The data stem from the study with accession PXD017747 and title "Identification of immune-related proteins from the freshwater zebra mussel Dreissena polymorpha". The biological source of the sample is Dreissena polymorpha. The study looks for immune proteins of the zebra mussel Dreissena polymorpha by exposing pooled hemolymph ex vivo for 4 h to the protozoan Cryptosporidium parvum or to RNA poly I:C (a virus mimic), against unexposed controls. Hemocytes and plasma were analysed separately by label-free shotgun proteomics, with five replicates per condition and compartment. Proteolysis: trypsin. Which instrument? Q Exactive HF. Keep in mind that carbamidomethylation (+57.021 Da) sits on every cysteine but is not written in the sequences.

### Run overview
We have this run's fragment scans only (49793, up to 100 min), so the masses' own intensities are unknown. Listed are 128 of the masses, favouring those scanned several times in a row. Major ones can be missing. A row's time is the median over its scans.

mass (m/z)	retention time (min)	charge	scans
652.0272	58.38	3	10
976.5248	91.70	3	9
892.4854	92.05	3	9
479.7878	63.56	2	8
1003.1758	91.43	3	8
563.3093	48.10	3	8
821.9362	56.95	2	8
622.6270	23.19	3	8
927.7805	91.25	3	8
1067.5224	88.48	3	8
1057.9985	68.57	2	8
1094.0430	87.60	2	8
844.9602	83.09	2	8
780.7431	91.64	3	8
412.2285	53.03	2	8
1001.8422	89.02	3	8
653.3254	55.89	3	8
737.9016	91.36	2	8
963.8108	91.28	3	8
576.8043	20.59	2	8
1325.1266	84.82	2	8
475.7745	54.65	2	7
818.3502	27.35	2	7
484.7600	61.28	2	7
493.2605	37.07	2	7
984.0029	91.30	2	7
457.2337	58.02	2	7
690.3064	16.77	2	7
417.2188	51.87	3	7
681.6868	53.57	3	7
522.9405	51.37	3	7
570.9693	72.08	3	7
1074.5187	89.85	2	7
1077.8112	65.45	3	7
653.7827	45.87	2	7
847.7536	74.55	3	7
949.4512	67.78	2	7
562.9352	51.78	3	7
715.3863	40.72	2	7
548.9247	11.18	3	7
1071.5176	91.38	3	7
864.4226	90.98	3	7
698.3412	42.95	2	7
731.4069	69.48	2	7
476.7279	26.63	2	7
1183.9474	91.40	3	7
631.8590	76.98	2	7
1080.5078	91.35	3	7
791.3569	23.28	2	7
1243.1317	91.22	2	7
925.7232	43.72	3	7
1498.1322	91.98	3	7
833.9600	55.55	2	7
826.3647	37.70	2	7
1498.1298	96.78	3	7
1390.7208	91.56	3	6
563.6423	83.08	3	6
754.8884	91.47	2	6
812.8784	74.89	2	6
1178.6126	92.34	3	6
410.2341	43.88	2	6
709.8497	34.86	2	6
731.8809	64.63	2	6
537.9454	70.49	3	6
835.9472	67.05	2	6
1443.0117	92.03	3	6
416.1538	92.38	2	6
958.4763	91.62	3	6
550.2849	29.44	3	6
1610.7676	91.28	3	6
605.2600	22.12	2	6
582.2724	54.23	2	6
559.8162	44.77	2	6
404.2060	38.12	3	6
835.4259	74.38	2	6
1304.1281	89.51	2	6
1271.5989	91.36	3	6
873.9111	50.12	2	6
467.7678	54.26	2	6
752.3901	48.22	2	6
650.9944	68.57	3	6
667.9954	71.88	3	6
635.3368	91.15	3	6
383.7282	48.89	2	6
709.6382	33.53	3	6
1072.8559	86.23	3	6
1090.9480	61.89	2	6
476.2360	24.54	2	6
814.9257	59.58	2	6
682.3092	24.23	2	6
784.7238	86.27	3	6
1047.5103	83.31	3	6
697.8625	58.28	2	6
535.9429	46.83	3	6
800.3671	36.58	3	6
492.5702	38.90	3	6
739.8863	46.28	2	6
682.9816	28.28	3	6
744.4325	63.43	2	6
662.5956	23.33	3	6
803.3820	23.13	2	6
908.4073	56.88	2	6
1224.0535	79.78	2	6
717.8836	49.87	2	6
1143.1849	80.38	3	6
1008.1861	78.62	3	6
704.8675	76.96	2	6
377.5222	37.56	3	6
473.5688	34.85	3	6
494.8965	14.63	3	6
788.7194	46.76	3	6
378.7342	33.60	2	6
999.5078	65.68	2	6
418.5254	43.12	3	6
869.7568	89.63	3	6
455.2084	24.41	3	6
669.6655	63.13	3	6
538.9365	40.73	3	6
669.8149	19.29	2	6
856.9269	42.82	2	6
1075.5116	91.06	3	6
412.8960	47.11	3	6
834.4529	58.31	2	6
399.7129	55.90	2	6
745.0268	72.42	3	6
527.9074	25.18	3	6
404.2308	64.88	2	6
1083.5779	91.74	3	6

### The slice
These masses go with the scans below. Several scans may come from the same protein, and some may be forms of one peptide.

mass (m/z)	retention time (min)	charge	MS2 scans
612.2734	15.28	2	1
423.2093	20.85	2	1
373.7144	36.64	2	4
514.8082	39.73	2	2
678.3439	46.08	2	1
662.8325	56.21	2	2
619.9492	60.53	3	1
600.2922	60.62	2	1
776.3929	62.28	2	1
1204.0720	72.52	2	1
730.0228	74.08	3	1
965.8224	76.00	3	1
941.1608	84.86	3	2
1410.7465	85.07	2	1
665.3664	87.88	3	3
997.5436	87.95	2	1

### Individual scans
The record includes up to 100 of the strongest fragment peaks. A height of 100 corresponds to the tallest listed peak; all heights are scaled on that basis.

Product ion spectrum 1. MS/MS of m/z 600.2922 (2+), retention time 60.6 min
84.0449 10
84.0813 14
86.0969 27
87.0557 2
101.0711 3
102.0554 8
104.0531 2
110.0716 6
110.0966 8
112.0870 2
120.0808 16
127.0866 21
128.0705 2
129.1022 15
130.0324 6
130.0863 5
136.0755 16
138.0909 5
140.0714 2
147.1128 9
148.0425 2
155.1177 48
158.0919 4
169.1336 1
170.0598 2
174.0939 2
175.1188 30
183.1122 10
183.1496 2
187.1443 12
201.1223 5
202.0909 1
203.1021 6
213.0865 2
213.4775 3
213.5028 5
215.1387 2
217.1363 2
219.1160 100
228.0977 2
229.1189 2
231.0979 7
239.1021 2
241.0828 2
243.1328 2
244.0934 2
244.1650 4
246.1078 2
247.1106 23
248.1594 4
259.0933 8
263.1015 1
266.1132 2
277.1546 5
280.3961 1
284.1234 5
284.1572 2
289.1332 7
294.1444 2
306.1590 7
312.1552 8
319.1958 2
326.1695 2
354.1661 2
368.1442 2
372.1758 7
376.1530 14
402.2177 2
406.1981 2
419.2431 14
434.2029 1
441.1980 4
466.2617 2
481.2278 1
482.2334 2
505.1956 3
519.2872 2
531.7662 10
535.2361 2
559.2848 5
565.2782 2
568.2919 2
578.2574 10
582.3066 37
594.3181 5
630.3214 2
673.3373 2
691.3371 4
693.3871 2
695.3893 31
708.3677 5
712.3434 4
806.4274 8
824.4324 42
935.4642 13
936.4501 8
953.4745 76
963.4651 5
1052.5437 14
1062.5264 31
Call: M[Oxidation]VEEIYLMR - high
Source protein: Fibrinogen C-terminal domain-containing protein (DPMN_008971, A0A9D4RXT6)
Fragment ions:
m/z 175.1188: y1
m/z 306.1590: y2
m/z 419.2431: y3
m/z 582.3066: y4
m/z 695.3893: y5
m/z 824.4324: y6
m/z 953.4745: y7
m/z 1052.5437: y8
m/z 247.1106: b2
m/z 376.1530: b3
m/z 505.1956: b4
m/z 158.0919: y1-NH3
m/z 289.1332: y2-NH3
m/z 402.2177: y3-NH3
m/z 565.2782: y4-NH3
m/z 806.4274: y6-H2O
m/z 935.4642: y7-H2O
m/z 936.4501: y7-NH3
m/z 183.1122: b2-CH4SO
m/z 312.1552: b3-CH4SO
m/z 441.1980: b4-CH4SO
m/z 219.1160: a2
m/z 568.2919: precursor-CH4SO^2+
m/z 201.1223: internal-VE-CO
m/z 215.1387: internal-EI-CO
m/z 229.1189: internal-VE
m/z 231.0979: internal-EE-CO
m/z 241.0828: internal-EE-H2O
m/z 243.1328: internal-EI
m/z 259.0933: internal-EE
m/z 277.1546: internal-IY
m/z 354.1661: internal-EEI-H2O
m/z 372.1758: internal-EEI
m/z 406.1981: internal-EIY
m/z 535.2361: internal-EEIY
m/z 84.0449: immonium E-H2O
m/z 86.0969: immonium L/I
m/z 102.0554: immonium E
m/z 104.0531: immonium M
m/z 112.0870: immonium R-NH3
m/z 136.0755: immonium Y

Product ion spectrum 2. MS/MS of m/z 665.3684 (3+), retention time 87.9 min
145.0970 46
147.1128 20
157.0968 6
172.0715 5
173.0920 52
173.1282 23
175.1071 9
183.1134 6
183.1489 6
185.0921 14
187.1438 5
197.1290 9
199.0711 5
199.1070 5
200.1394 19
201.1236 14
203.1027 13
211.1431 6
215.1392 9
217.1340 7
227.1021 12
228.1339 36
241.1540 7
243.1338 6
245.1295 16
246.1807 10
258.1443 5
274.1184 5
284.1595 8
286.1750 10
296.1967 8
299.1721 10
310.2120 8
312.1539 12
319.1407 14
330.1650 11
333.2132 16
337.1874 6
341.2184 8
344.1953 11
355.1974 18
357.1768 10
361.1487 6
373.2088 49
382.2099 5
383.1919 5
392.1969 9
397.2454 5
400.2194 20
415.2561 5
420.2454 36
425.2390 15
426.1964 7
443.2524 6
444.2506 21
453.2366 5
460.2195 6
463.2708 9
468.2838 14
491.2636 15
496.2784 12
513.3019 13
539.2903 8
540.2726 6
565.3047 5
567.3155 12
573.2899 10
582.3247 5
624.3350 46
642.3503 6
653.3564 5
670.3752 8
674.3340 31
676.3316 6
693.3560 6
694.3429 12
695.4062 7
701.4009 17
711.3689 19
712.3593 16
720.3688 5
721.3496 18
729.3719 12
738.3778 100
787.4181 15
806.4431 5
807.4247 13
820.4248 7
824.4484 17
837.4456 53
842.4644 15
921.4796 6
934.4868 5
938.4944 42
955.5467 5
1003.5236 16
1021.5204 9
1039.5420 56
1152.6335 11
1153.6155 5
Call: TALNIESLITTVNGFSSVK - high
Source protein: Fibrinogen C-terminal domain-containing protein (DPMN_008971, A0A9D4RXT6)
Fragment ions:
m/z 147.1128: y1
m/z 246.1807: y2
m/z 333.2132: y3
m/z 420.2454: y4
m/z 567.3155: y5
m/z 284.1595: y5^2+
m/z 624.3350: y6
m/z 738.3778: y7
m/z 837.4456: y8
m/z 938.4944: y9
m/z 1039.5420: y10
m/z 1152.6335: y11
m/z 173.0920: b2
m/z 286.1750: b3
m/z 400.2194: b4
m/z 513.3019: b5
m/z 642.3503: b6
m/z 729.3719: b7
m/z 842.4644: b8
m/z 955.5467: b9
m/z 720.3688: y7-H2O
m/z 721.3496: y7-NH3
m/z 820.4248: y8-NH3
m/z 382.2099: b4-H2O
m/z 383.1919: b4-NH3
m/z 496.2784: b5-NH3
m/z 711.3689: b7-H2O
m/z 824.4484: b8-H2O
m/z 145.0970: a2
m/z 172.0715: internal-NG
m/z 173.1282: internal-SL-CO
m/z 175.1071: internal-TT-CO
m/z 183.1134: internal-SL-H2O
m/z 185.0921: internal-TT-H2O
m/z 187.1438: internal-IT-CO
m/z 197.1290: internal-IT-H2O
m/z 200.1394: internal-LN-CO
m/z 201.1236: internal-SL
m/z 203.1027: internal-TT
m/z 215.1392: internal-IT
m/z 228.1339: internal-LN
m/z 243.1338: internal-IE
m/z 299.1721: internal-ALN
m/z 312.1539: internal-IES-H2O
m/z 319.1407: internal-NGF
m/z 330.1650: internal-IES
m/z 341.2184: internal-LNI
m/z 357.1768: internal-NIE
m/z 415.2561: internal-SLIT
m/z 443.2524: internal-IESL
Another precursor seems to contribute: FPFVPIVDGSFLTEAPEK, charge 3, m/z 665.02; its peaks: b2 245.1295, y3 373.2088, b3 392.1969, b4 491.2636, y5 573.2899, y6 674.3340, b6 701.4009, y7 787.4181, y8 934.4868, y9 1021.5204

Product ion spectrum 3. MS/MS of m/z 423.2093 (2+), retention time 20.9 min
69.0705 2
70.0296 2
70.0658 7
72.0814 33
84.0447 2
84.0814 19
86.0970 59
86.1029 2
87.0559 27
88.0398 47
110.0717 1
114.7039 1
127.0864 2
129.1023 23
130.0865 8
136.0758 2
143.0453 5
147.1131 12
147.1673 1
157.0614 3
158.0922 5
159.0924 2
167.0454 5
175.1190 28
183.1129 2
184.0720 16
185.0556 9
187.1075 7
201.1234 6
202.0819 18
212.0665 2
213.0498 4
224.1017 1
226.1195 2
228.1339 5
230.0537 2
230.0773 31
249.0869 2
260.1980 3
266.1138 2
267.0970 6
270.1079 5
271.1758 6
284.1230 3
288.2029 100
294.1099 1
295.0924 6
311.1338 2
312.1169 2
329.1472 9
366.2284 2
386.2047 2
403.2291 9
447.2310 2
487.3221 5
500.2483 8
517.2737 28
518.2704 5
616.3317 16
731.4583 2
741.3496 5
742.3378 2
Call: NDVNDIR - high
Source protein: Fibrinogen C-terminal domain-containing protein (DPMN_008971, A0A9D4RXT6)
Fragment ions:
m/z 175.1190: y1
m/z 288.2029: y2
m/z 403.2291: y3
m/z 517.2737: y4
m/z 230.0773: b2
m/z 329.1472: b3
m/z 158.0922: y1-NH3
m/z 271.1758: y2-NH3
m/z 386.2047: y3-NH3
m/z 500.2483: y4-NH3
m/z 212.0665: b2-H2O
m/z 213.0498: b2-NH3
m/z 311.1338: b3-H2O
m/z 312.1169: b3-NH3
m/z 87.0559: a1
m/z 202.0819: a2
m/z 72.0814: immonium V
m/z 86.0970: immonium L/I
m/z 88.0398: immonium D

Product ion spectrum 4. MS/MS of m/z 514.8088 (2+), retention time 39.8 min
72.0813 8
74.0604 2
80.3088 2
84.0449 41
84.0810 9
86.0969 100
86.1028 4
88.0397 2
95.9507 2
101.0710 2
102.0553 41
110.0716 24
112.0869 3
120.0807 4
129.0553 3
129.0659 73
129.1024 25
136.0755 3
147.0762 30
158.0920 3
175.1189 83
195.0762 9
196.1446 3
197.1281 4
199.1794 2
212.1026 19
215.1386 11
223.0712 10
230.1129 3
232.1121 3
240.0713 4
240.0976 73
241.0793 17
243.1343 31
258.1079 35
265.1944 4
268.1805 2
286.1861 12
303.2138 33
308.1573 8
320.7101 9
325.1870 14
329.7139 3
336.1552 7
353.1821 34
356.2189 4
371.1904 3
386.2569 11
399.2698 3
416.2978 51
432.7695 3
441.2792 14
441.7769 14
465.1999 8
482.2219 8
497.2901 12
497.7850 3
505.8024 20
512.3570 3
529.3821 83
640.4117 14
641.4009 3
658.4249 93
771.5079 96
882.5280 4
Call: EQLELLKR - fairly high
Source protein: Fibrinogen C-terminal domain-containing protein (DPMN_008971, A0A9D4RXT6)
Fragment ions:
m/z 175.1189: y1
m/z 303.2138: y2
m/z 416.2978: y3
m/z 529.3821: y4
m/z 265.1944: y4^2+
m/z 658.4249: y5
m/z 329.7139: y5^2+
m/z 771.5079: y6
m/z 386.2569: y6^2+
m/z 258.1079: b2
m/z 371.1904: b3
m/z 158.0920: y1-NH3
m/z 286.1861: y2-NH3
m/z 399.2698: y3-NH3
m/z 512.3570: y4-NH3
m/z 640.4117: y5-H2O
m/z 641.4009: y5-NH3
m/z 320.7101: y5-H2O^2+
m/z 441.2792: y7-H2O^2+
m/z 441.7769: y7-NH3^2+
m/z 240.0976: b2-H2O
m/z 241.0793: b2-NH3
m/z 353.1821: b3-H2O
m/z 482.2219: b4-H2O
m/z 102.0553: a1
m/z 230.1129: a2
m/z 505.8024: precursor-H2O^2+
m/z 215.1386: internal-LE-CO
m/z 243.1343: internal-LE
m/z 356.2189: internal-LEL
m/z 84.0449: immonium E-H2O
m/z 84.0810: immonium K-NH3
m/z 86.0969: immonium L/I
m/z 101.0710: immonium Q
m/z 112.0869: immonium R-NH3

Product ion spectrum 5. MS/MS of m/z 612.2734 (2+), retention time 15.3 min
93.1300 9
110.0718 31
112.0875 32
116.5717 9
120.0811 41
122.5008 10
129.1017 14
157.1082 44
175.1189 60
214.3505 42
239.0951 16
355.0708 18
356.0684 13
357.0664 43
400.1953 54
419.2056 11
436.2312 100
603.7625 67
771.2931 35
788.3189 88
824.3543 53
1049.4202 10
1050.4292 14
Call: RQDGSEDFNR - medium
Source protein: Fibrinogen C-terminal domain-containing protein (DPMN_008971, A0A9D4RXT6), if the peptide is right
Fragment ions:
m/z 175.1189: y1
m/z 436.2312: y3
m/z 824.3543: y7
m/z 400.1953: b3
m/z 788.3189: b7
m/z 1049.4202: b9
m/z 157.1082: y1-H2O
m/z 419.2056: y3-NH3
m/z 771.2931: b7-NH3
m/z 603.7625: precursor-NH3^2+
m/z 112.0875: immonium R-NH3
m/z 120.0811: immonium F

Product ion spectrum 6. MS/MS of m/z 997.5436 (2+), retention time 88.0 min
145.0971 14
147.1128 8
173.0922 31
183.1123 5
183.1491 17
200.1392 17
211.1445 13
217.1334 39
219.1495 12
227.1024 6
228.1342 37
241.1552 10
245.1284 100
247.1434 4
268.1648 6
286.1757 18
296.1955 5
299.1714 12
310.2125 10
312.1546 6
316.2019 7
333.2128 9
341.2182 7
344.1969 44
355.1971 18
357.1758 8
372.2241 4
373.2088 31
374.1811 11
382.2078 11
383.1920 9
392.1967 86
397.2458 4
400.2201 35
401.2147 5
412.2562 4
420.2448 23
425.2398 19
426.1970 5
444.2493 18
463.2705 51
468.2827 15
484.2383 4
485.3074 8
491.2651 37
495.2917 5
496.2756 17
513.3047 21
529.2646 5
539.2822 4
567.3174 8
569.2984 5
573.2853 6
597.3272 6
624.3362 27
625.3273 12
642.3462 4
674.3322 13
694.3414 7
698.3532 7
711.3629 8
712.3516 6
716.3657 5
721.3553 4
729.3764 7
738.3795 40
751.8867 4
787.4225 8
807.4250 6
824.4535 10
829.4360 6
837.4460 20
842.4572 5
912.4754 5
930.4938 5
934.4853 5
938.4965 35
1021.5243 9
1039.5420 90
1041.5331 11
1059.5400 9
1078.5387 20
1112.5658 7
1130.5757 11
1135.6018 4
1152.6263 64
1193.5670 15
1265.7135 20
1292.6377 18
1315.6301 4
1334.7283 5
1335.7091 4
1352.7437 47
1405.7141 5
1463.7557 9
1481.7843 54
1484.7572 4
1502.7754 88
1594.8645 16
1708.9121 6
Same neutral mass as scan 2, at another charge and at about the same time. The peaks in common include that scan's y4, y5, y6, y7, y8, y9, y10 and y11.
Call: TALNIESLITTVNGFSSVK - high
Source protein: Fibrinogen C-terminal domain-containing protein (DPMN_008971, A0A9D4RXT6)
Fragment ions:
m/z 147.1128: y1
m/z 333.2128: y3
m/z 420.2448: y4
m/z 567.3174: y5
m/z 624.3362: y6
m/z 738.3795: y7
m/z 837.4460: y8
m/z 938.4965: y9
m/z 1039.5420: y10
m/z 1152.6263: y11
m/z 1265.7135: y12
m/z 1352.7437: y13
m/z 1481.7843: y14
m/z 1594.8645: y15
m/z 1708.9121: y16
m/z 173.0922: b2
m/z 286.1757: b3
m/z 400.2201: b4
m/z 513.3047: b5
m/z 642.3462: b6
m/z 729.3764: b7
m/z 842.4572: b8
m/z 721.3553: y7-NH3
m/z 1021.5243: y10-H2O
m/z 1135.6018: y11-NH3
m/z 1334.7283: y13-H2O
m/z 1335.7091: y13-NH3
m/z 268.1648: b3-H2O
m/z 382.2078: b4-H2O
m/z 383.1920: b4-NH3
m/z 495.2917: b5-H2O
m/z 496.2756: b5-NH3
m/z 711.3629: b7-H2O
m/z 712.3516: b7-NH3
m/z 824.4535: b8-H2O
m/z 145.0971: a2
m/z 372.2241: a4
m/z 485.3074: a5
m/z 200.1392: internal-LN-CO
m/z 228.1342: internal-LN
m/z 299.1714: internal-ALN
m/z 341.2182: internal-LNI
m/z 357.1758: internal-NIE
m/z 412.2562: internal-ALNI
Another precursor seems to contribute: FPFVPIVDGSFLTEAPEK, charge 2, m/z 997.02; its peaks: b2 245.1284, y3 373.2088, b3 392.1967, b4 491.2651, y5 573.2853, y6 674.3322, y7 787.4225, y8 934.4853, y10 1078.5387, y11 1193.5670, y12 1292.6377, y13 1405.7141, y14 1502.7754

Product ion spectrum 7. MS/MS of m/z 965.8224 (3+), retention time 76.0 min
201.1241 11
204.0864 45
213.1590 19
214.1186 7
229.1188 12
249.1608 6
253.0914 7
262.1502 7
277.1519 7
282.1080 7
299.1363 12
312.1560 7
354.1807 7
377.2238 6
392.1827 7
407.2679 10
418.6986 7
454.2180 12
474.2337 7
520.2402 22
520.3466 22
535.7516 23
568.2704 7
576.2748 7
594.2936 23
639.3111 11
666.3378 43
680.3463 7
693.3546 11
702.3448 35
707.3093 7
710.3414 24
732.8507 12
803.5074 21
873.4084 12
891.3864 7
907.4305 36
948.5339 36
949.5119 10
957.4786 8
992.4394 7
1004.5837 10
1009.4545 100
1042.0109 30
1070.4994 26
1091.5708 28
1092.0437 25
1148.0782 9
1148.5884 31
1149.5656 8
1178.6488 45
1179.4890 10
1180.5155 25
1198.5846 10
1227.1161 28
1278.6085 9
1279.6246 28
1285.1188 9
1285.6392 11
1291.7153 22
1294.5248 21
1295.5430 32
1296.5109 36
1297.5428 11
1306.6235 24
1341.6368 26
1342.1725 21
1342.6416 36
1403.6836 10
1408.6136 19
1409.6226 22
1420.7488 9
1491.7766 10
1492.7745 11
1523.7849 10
Call: LVNDGTIVPRPEEAPPTVPMDYAWAR selected as M+1 - fairly high
Source protein: ATP citrate synthase (DPMN_191345, A0A9D3XZ28)
Fragment ions:
m/z 666.3378: y5
m/z 1009.4545: y8
m/z 1306.6235: y11
m/z 1403.6836: y12
m/z 702.3448: y12^2+
m/z 1042.0109: y18^2+
m/z 1148.0782: y20^2+
m/z 1198.5846: y21^2+
m/z 1227.1161: y22^2+
m/z 1341.6368: y24^2+
m/z 213.1590: b2
m/z 1291.7153: b12
m/z 1420.7488: b13
m/z 1491.7766: b14
m/z 992.4394: y8-NH3
m/z 1148.5884: y20^2+ 13C
m/z 1492.7745: b14 13C

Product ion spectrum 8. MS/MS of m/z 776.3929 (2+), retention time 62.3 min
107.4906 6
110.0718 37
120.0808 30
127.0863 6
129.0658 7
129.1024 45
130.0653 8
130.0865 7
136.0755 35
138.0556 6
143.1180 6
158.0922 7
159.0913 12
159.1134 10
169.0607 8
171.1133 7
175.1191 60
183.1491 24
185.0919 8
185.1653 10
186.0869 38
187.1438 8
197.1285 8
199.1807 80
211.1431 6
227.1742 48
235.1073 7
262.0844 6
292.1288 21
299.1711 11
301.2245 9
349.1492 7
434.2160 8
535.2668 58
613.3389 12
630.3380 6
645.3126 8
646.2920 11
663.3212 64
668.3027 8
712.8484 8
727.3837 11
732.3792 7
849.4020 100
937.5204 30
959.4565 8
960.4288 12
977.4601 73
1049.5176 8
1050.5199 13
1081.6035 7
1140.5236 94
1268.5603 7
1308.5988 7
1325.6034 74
Call: LLGQYQWQTCVR - high
Source protein: Uncharacterized protein (DPMN_172854, A0A9D4IDN9)
Fragment ions:
m/z 175.1191: y1
m/z 434.2160: y3
m/z 535.2668: y4
m/z 663.3212: y5
m/z 849.4020: y6
m/z 977.4601: y7
m/z 1140.5236: y8
m/z 1268.5603: y9
m/z 1325.6034: y10
m/z 227.1742: b2
m/z 158.0922: y1-NH3
m/z 645.3126: y5-H2O
m/z 646.2920: y5-NH3
m/z 959.4565: y7-H2O
m/z 960.4288: y7-NH3
m/z 199.1807: a2
m/z 143.1180: internal-LG-CO
m/z 171.1133: internal-LG
m/z 186.0869: internal-GQ
m/z 262.0844: internal-TC
m/z 292.1288: internal-QY
m/z 299.1711: internal-LGQ
m/z 349.1492: internal-GQY
m/z 136.0755: immonium Y
m/z 159.0913: immonium W

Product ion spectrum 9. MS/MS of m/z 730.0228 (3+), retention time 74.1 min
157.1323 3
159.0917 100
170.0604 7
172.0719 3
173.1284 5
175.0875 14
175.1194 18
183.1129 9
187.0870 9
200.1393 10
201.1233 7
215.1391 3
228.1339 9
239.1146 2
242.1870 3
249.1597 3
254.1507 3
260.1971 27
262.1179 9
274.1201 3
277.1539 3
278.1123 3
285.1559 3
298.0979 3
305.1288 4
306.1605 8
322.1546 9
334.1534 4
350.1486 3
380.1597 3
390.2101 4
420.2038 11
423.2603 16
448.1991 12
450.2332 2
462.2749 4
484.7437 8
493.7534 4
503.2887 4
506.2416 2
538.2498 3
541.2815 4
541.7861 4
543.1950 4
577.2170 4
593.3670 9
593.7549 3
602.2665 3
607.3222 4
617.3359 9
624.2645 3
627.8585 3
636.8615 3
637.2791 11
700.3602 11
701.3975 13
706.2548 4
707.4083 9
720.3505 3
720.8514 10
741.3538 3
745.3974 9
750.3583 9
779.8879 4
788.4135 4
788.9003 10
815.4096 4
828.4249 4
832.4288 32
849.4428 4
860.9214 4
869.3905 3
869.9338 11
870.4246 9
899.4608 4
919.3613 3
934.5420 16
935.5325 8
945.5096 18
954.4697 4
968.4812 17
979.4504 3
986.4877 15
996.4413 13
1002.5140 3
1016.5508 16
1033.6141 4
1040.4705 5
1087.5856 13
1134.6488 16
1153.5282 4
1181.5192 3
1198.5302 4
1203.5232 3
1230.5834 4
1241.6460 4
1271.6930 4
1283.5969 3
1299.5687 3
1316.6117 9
Call: GGFWYGSCHTVNINGLYLK selected as M+2 - high
Source protein: Fibrinogen C-terminal domain-containing protein (DPMN_008971, A0A9D4RXT6)
Fragment ions:
m/z 260.1971: y2
m/z 423.2603: y3
m/z 593.3670: y5
m/z 707.4083: y6
m/z 934.5420: y8
m/z 1033.6141: y9
m/z 1134.6488: y10
m/z 1271.6930: y11
m/z 788.4135: y14^2+
m/z 869.9338: y15^2+
m/z 262.1179: b3
m/z 448.1991: b4
m/z 242.1870: y2-H2O
m/z 779.8879: y14-NH3^2+
m/z 860.9214: y15-H2O^2+
m/z 954.4697: y16-NH3^2+
m/z 420.2038: a4
m/z 285.1559: internal-ING
m/z 159.0917: immonium W

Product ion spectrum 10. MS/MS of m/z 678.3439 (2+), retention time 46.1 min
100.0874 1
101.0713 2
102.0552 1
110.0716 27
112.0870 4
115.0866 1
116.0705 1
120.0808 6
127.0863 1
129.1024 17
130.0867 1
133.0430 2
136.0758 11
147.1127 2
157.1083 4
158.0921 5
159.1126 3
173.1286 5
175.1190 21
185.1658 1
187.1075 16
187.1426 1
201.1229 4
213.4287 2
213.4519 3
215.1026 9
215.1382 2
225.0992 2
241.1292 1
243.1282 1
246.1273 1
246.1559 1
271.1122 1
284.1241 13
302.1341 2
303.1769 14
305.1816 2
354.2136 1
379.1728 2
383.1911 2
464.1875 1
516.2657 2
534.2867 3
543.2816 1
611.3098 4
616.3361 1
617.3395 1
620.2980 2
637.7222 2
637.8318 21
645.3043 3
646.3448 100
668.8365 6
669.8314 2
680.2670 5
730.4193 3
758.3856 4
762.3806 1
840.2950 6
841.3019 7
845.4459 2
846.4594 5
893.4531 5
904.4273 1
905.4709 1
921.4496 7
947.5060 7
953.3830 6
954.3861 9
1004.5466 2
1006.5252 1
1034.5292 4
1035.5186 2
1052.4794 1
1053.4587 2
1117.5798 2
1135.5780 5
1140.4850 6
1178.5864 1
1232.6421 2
Call: RMVEEIYLM[Oxidation]R - fairly high
Source protein: Fibrinogen C-terminal domain-containing protein (DPMN_008971, A0A9D4RXT6)
Fragment ions:
m/z 175.1190: y1
m/z 516.2657: b4
m/z 645.3043: b5
m/z 758.3856: b6
m/z 921.4496: b7
m/z 1034.5292: b8
m/z 157.1083: y1-H2O
m/z 158.0921: y1-NH3
m/z 905.4709: y7-CH4SO
m/z 1004.5466: y8-CH4SO
m/z 1135.5780: y9-CH4SO
m/z 904.4273: b7-NH3
m/z 893.4531: a7
m/z 646.3448: precursor-CH4SO^2+
m/z 669.8314: precursor-NH3^2+
m/z 102.0552: immonium E
m/z 112.0870: immonium R-NH3
m/z 136.0758: immonium Y

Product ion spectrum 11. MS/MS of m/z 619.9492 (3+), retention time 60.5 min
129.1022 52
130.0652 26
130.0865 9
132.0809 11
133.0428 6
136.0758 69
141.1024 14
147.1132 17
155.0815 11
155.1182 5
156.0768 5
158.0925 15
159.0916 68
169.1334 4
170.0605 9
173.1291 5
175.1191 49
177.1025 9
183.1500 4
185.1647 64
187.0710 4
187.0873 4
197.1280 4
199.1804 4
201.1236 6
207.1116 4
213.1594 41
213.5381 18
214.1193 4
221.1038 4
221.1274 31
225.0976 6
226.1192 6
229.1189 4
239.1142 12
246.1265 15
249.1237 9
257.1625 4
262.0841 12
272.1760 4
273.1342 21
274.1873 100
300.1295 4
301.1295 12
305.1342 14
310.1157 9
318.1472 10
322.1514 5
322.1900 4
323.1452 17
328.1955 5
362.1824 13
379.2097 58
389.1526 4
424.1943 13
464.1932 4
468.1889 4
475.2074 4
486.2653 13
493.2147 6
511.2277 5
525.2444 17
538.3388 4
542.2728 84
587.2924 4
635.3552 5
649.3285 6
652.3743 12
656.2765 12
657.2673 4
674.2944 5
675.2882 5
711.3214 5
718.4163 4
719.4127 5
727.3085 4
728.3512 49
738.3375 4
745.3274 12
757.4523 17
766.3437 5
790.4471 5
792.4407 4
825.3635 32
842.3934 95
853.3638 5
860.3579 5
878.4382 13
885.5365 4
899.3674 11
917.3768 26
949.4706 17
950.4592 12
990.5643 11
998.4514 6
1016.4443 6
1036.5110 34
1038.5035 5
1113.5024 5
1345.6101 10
Call: GQHTSYADGVNWYGFR - high
Source protein: Fibrinogen C-terminal domain-containing protein (DPMN_008971, A0A9D4RXT6)
Fragment ions:
m/z 175.1191: y1
m/z 322.1900: y2
m/z 379.2097: y3
m/z 542.2728: y4
m/z 728.3512: y5
m/z 842.3934: y6
m/z 1113.5024: y9
m/z 323.1452: b3
m/z 424.1943: b4
m/z 511.2277: b5
m/z 674.2944: b6
m/z 745.3274: b7
m/z 860.3579: b8
m/z 917.3768: b9
m/z 1016.4443: b10
m/z 362.1824: y3-NH3
m/z 525.2444: y4-NH3
m/z 711.3214: y5-NH3
m/z 825.3635: y6-NH3
m/z 305.1342: b3-H2O
m/z 493.2147: b5-H2O
m/z 656.2765: b6-H2O
m/z 657.2673: b6-NH3
m/z 899.3674: b9-H2O
m/z 158.0925: a2
m/z 187.0710: internal-AD
m/z 214.1193: internal-VN
m/z 221.1038: internal-HT-H2O
m/z 239.1142: internal-HT
m/z 273.1342: internal-NW-CO
m/z 301.1295: internal-NW
m/z 464.1932: internal-NWY
m/z 136.0758: immonium Y
m/z 159.0916: immonium W

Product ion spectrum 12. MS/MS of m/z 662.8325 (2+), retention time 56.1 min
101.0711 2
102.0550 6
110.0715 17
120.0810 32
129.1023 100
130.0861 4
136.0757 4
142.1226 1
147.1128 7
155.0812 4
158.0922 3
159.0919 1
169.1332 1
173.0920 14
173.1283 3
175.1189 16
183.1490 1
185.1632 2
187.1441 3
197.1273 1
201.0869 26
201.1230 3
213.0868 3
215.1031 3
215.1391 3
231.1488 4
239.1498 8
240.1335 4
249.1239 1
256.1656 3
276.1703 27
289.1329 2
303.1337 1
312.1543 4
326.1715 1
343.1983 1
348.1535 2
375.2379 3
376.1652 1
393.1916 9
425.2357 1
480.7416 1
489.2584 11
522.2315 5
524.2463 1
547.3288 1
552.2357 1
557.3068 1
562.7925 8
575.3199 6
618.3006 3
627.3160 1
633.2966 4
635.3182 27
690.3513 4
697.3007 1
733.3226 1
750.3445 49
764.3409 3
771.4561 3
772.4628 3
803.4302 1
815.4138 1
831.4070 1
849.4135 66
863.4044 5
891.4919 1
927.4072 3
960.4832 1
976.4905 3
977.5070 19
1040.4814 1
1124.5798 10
Call: AEFKVDLESMR - high
Source protein: Fibrinogen C-terminal domain-containing protein (DPMN_008971, A0A9D4RXT6)
Fragment ions:
m/z 175.1189: y1
m/z 393.1916: y3
m/z 522.2315: y4
m/z 635.3182: y5
m/z 750.3445: y6
m/z 849.4135: y7
m/z 977.5070: y8
m/z 489.2584: y8^2+
m/z 1124.5798: y9
m/z 562.7925: y9^2+
m/z 627.3160: y10^2+
m/z 201.0869: b2
m/z 348.1535: b3
m/z 575.3199: b5
m/z 690.3513: b6
m/z 803.4302: b7
m/z 158.0922: y1-NH3
m/z 289.1329: y2-NH3
m/z 376.1652: y3-NH3
m/z 733.3226: y6-NH3
m/z 831.4070: y7-H2O
m/z 960.4832: y8-NH3
m/z 480.7416: y8-NH3^2+
m/z 557.3068: b5-H2O
m/z 173.0920: a2
m/z 215.1031: internal-VD
m/z 276.1703: internal-FK
m/z 343.1983: internal-KVD
m/z 375.2379: internal-FKV
m/z 102.0550: immonium E
m/z 120.0810: immonium F

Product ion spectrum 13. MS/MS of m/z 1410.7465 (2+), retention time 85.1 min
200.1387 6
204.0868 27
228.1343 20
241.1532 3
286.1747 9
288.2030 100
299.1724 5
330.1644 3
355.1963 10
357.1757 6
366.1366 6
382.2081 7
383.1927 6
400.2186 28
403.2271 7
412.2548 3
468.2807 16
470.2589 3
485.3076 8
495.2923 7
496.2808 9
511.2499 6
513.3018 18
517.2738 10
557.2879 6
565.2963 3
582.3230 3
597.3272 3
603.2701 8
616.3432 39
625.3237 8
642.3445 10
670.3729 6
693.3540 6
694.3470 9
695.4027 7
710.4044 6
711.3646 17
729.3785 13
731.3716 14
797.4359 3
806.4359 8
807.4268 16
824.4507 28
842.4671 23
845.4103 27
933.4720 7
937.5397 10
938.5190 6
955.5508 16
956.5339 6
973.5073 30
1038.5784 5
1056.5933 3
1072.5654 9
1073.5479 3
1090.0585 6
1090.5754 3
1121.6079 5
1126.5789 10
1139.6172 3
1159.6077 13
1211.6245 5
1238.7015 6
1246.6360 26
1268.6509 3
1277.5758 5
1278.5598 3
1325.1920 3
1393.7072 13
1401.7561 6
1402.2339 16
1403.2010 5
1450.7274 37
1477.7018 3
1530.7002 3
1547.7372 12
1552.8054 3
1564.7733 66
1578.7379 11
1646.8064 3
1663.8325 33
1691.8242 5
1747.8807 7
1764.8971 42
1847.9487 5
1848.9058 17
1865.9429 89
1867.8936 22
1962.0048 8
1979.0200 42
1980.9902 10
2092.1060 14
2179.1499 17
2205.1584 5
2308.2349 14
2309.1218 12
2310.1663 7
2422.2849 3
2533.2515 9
Relative to scan 2, the neutral mass is about 826.40 Da heavier. Recurring here: scan 2's b3, b4, b5, b6, b7, b8 and b9. Shifted by that mass: that scan's y1 to 973.5073 (y8 here), y2 to 1072.5654 (y9 here), y3 to 1159.6077 (y10 here), y4 to 1246.6360 (y11 here), y5 to 1393.7072 (y12 here).
Call: TALNIESLITTVNGFSSVKNDVNDIR - high
Source protein: Fibrinogen C-terminal domain-containing protein (DPMN_008971, A0A9D4RXT6)
Fragment ions:
m/z 288.2030: y2
m/z 403.2271: y3
m/z 517.2738: y4
m/z 616.3432: y5
m/z 731.3716: y6
m/z 845.4103: y7
m/z 973.5073: y8
m/z 1072.5654: y9
m/z 1159.6077: y10
m/z 1246.6360: y11
m/z 1393.7072: y12
m/z 1450.7274: y13
m/z 1564.7733: y14
m/z 1663.8325: y15
m/z 1764.8971: y16
m/z 1865.9429: y17
m/z 933.4720: y17^2+
m/z 1979.0200: y18
m/z 2092.1060: y19
m/z 2179.1499: y20
m/z 1090.0585: y20^2+
m/z 286.1747: b3
m/z 400.2186: b4
m/z 513.3018: b5
m/z 642.3445: b6
m/z 729.3785: b7
m/z 842.4671: b8
m/z 955.5508: b9
m/z 1056.5933: b10
m/z 1847.9487: b18
m/z 2205.1584: b21
m/z 2533.2515: b24
m/z 1547.7372: y14-NH3
m/z 1646.8064: y15-NH3
m/z 1747.8807: y16-NH3
m/z 1848.9058: y17-NH3
m/z 1962.0048: y18-NH3
m/z 382.2081: b4-H2O
m/z 383.1927: b4-NH3
m/z 495.2923: b5-H2O
m/z 496.2808: b5-NH3
m/z 625.3237: b6-NH3
m/z 711.3646: b7-H2O
m/z 824.4507: b8-H2O
m/z 937.5397: b9-H2O
m/z 938.5190: b9-NH3
m/z 1038.5784: b10-H2O
m/z 1139.6172: b11-H2O
m/z 1238.7015: b12-H2O
m/z 485.3076: a5
m/z 1401.7561: precursor-H2O^2+
m/z 1402.2339: precursor-NH3^2+
m/z 200.1387: internal-LN-CO
m/z 228.1343: internal-LN
m/z 299.1724: internal-ALN
m/z 330.1644: internal-IES
m/z 357.1757: internal-NIE
m/z 412.2548: internal-ALNI
m/z 470.2589: internal-LNIE

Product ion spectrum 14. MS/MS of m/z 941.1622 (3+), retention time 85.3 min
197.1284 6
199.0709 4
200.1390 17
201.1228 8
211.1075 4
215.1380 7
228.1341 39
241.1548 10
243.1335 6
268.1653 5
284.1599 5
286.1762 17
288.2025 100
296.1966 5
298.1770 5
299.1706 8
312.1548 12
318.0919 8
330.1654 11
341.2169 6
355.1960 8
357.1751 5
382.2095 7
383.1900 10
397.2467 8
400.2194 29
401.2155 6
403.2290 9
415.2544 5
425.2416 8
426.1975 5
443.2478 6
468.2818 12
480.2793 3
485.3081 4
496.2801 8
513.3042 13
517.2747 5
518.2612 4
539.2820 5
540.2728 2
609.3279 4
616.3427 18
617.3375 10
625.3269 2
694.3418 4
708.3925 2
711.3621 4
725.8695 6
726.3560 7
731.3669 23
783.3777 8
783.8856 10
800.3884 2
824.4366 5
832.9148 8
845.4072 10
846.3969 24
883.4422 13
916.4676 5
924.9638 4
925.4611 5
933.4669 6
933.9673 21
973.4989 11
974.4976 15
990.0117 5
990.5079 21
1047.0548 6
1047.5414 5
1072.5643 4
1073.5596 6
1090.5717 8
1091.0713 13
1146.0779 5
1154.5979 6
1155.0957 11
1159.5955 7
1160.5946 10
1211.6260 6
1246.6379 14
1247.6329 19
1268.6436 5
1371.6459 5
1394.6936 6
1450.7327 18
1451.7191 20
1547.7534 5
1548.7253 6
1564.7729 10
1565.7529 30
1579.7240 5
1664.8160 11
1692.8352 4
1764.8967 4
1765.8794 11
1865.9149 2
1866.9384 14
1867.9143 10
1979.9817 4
Against scan 13, this peptide measures about 0.99 Da heavier. The peaks in common include that scan's b3, b4, b5, y2, y3, y4, y5 and y6. Shifted by that mass: scan 13's y7 to 846.3969, y8 to 974.4976, y9 to 1073.5596, y10 to 1160.5946, y11 to 1247.6329.
Call: TALNIESLITTVNGFSSVKN[Deamidated]DVNDIR - fairly high
Source protein: Fibrinogen C-terminal domain-containing protein (DPMN_008971, A0A9D4RXT6)
Fragment ions:
m/z 288.2025: y2
m/z 403.2290: y3
m/z 517.2747: y4
m/z 616.3427: y5
m/z 731.3669: y6
m/z 846.3969: y7
m/z 974.4976: y8
m/z 1073.5596: y9
m/z 1160.5946: y10
m/z 1247.6329: y11
m/z 1394.6936: y12
m/z 1451.7191: y13
m/z 726.3560: y13^2+
m/z 1565.7529: y14
m/z 783.3777: y14^2+
m/z 1664.8160: y15
m/z 832.9148: y15^2+
m/z 1765.8794: y16
m/z 883.4422: y16^2+
m/z 1866.9384: y17
m/z 933.9673: y17^2+
m/z 1979.9817: y18
m/z 990.5079: y18^2+
m/z 1047.0548: y19^2+
m/z 1090.5717: y20^2+
m/z 1155.0957: y21^2+
m/z 1211.6260: y22^2+
m/z 1268.6436: y23^2+
m/z 286.1762: b3
m/z 400.2194: b4
m/z 513.3042: b5
m/z 1547.7534: y14-H2O
m/z 1548.7253: y14-NH3
m/z 924.9638: y17-H2O^2+
m/z 925.4611: y17-NH3^2+
m/z 1146.0779: y21-H2O^2+
m/z 268.1653: b3-H2O
m/z 382.2095: b4-H2O
m/z 383.1900: b4-NH3
m/z 496.2801: b5-NH3
m/z 625.3269: b6-NH3
m/z 711.3621: b7-H2O
m/z 485.3081: a5
m/z 197.1284: internal-IT-H2O
m/z 200.1390: internal-LN-CO
m/z 201.1228: internal-SL
m/z 215.1380: internal-IT
m/z 228.1341: internal-LN
m/z 243.1335: internal-IE
m/z 299.1706: internal-ALN
m/z 312.1548: internal-IES-H2O
m/z 330.1654: internal-IES
m/z 341.2169: internal-LNI
m/z 357.1751: internal-NIE
m/z 415.2544: internal-SLIT
m/z 443.2478: internal-IESL
m/z 783.8856: y14^2+ 13C
m/z 1091.0713: y20^2+ 13C

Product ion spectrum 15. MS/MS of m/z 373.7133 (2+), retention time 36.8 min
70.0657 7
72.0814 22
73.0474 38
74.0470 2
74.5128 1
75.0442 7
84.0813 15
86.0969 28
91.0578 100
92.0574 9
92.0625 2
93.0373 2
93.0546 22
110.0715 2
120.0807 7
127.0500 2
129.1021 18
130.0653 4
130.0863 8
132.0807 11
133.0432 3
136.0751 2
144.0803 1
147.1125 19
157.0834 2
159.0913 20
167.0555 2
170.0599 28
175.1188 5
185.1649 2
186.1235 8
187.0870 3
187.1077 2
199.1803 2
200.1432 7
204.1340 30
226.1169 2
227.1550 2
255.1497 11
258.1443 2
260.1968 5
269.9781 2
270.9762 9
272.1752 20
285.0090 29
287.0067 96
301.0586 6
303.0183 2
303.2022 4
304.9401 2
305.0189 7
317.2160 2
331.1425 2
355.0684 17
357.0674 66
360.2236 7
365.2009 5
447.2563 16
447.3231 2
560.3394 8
Call: WISGVGK - high
Source protein: Uncharacterized protein (DPMN_172854, A0A9D4IDN9)
Fragment ions:
m/z 147.1125: y1
m/z 204.1340: y2
m/z 303.2022: y3
m/z 360.2236: y4
m/z 447.2563: y5
m/z 560.3394: y6
m/z 129.1021: y1-H2O
m/z 130.0863: y1-NH3
m/z 186.1235: y2-H2O
m/z 187.1077: y2-NH3
m/z 272.1752: a2
m/z 365.2009: precursor-NH3^2+
m/z 258.1443: internal-ISG
m/z 72.0814: immonium V
m/z 84.0813: immonium K-NH3
m/z 86.0969: immonium L/I
m/z 159.0913: immonium W

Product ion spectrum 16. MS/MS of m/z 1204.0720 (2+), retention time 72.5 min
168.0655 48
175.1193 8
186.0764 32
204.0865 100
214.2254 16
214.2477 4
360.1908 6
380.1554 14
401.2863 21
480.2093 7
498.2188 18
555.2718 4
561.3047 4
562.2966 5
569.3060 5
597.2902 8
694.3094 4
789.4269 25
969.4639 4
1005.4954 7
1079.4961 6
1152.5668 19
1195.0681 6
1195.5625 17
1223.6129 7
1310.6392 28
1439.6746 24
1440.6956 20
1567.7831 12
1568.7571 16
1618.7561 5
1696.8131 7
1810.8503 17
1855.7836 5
Call: [Gln->pyro-Glu]-QEKEVNEKESAFTDCLDLLR - high
Source protein: Fibrinogen C-terminal domain-containing protein (DPMN_008971, A0A9D4RXT6)
Fragment ions:
m/z 175.1193: y1
m/z 401.2863: y3
m/z 789.4269: y6
m/z 1005.4954: y8
m/z 1152.5668: y9
m/z 1223.6129: y10
m/z 1310.6392: y11
m/z 1439.6746: y12
m/z 1567.7831: y13
m/z 1696.8131: y14
m/z 1810.8503: y15
m/z 498.2188: b4
m/z 597.2902: b5
m/z 480.2093: b4-H2O
m/z 694.3094: b6-NH3
m/z 1079.4961: b9-H2O
m/z 1195.0681: precursor-H2O^2+
m/z 1195.5625: precursor-NH3^2+

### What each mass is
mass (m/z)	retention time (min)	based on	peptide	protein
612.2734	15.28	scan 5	RQDGSEDFNR (uncertain)	Fibrinogen C-terminal domain-containing protein (A0A9D4RXT6), if the peptide is right
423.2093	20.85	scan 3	NDVNDIR	Fibrinogen C-terminal domain-containing protein (A0A9D4RXT6)
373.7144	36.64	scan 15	WISGVGK	Uncharacterized protein (A0A9D4IDN9)
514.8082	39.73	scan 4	EQLELLKR	Fibrinogen C-terminal domain-containing protein (A0A9D4RXT6)
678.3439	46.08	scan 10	RMVEEIYLM[Oxidation]R	Fibrinogen C-terminal domain-containing protein (A0A9D4RXT6)
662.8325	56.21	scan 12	AEFKVDLESMR	Fibrinogen C-terminal domain-containing protein (A0A9D4RXT6)
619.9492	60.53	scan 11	GQHTSYADGVNWYGFR	Fibrinogen C-terminal domain-containing protein (A0A9D4RXT6)
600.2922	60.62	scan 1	M[Oxidation]VEEIYLMR	Fibrinogen C-terminal domain-containing protein (A0A9D4RXT6)
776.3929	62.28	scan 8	LLGQYQWQTCVR	Uncharacterized protein (A0A9D4IDN9)
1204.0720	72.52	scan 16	[Gln->pyro-Glu]-QEKEVNEKESAFTDCLDLLR	Fibrinogen C-terminal domain-containing protein (A0A9D4RXT6)
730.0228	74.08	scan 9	GGFWYGSCHTVNINGLYLK selected as M+2	Fibrinogen C-terminal domain-containing protein (A0A9D4RXT6)
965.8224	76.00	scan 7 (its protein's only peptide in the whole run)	LVNDGTIVPRPEEAPPTVPMDYAWAR selected as M+1	ATP citrate synthase (A0A9D3XZ28) (rests on one peptide)
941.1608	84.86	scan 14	TALNIESLITTVNGFSSVKN[Deamidated]DVNDIR	Fibrinogen C-terminal domain-containing protein (A0A9D4RXT6)
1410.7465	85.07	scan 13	TALNIESLITTVNGFSSVKNDVNDIR	Fibrinogen C-terminal domain-containing protein (A0A9D4RXT6)
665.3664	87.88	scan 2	TALNIESLITTVNGFSSVK	Fibrinogen C-terminal domain-containing protein (A0A9D4RXT6)
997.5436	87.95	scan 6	TALNIESLITTVNGFSSVK	Fibrinogen C-terminal domain-containing protein (A0A9D4RXT6)

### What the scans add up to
- Scans 1, 2, 3, 4, 6, 9, 10, 11, 12, 13, 14 and 16: 10 peptides of Fibrinogen C-terminal domain-containing protein (DPMN_008971, A0A9D4RXT6). These scans cover residues 4-24, 59-66, 103-128, 135-154 and 304-338 of its 354 residues. Scan 5 may belong here too.
- Scans 8 and 15: 2 peptides of Uncharacterized protein (DPMN_172854, A0A9D4IDN9). These scans cover residues 45-56 and 174-180 of its 465 residues.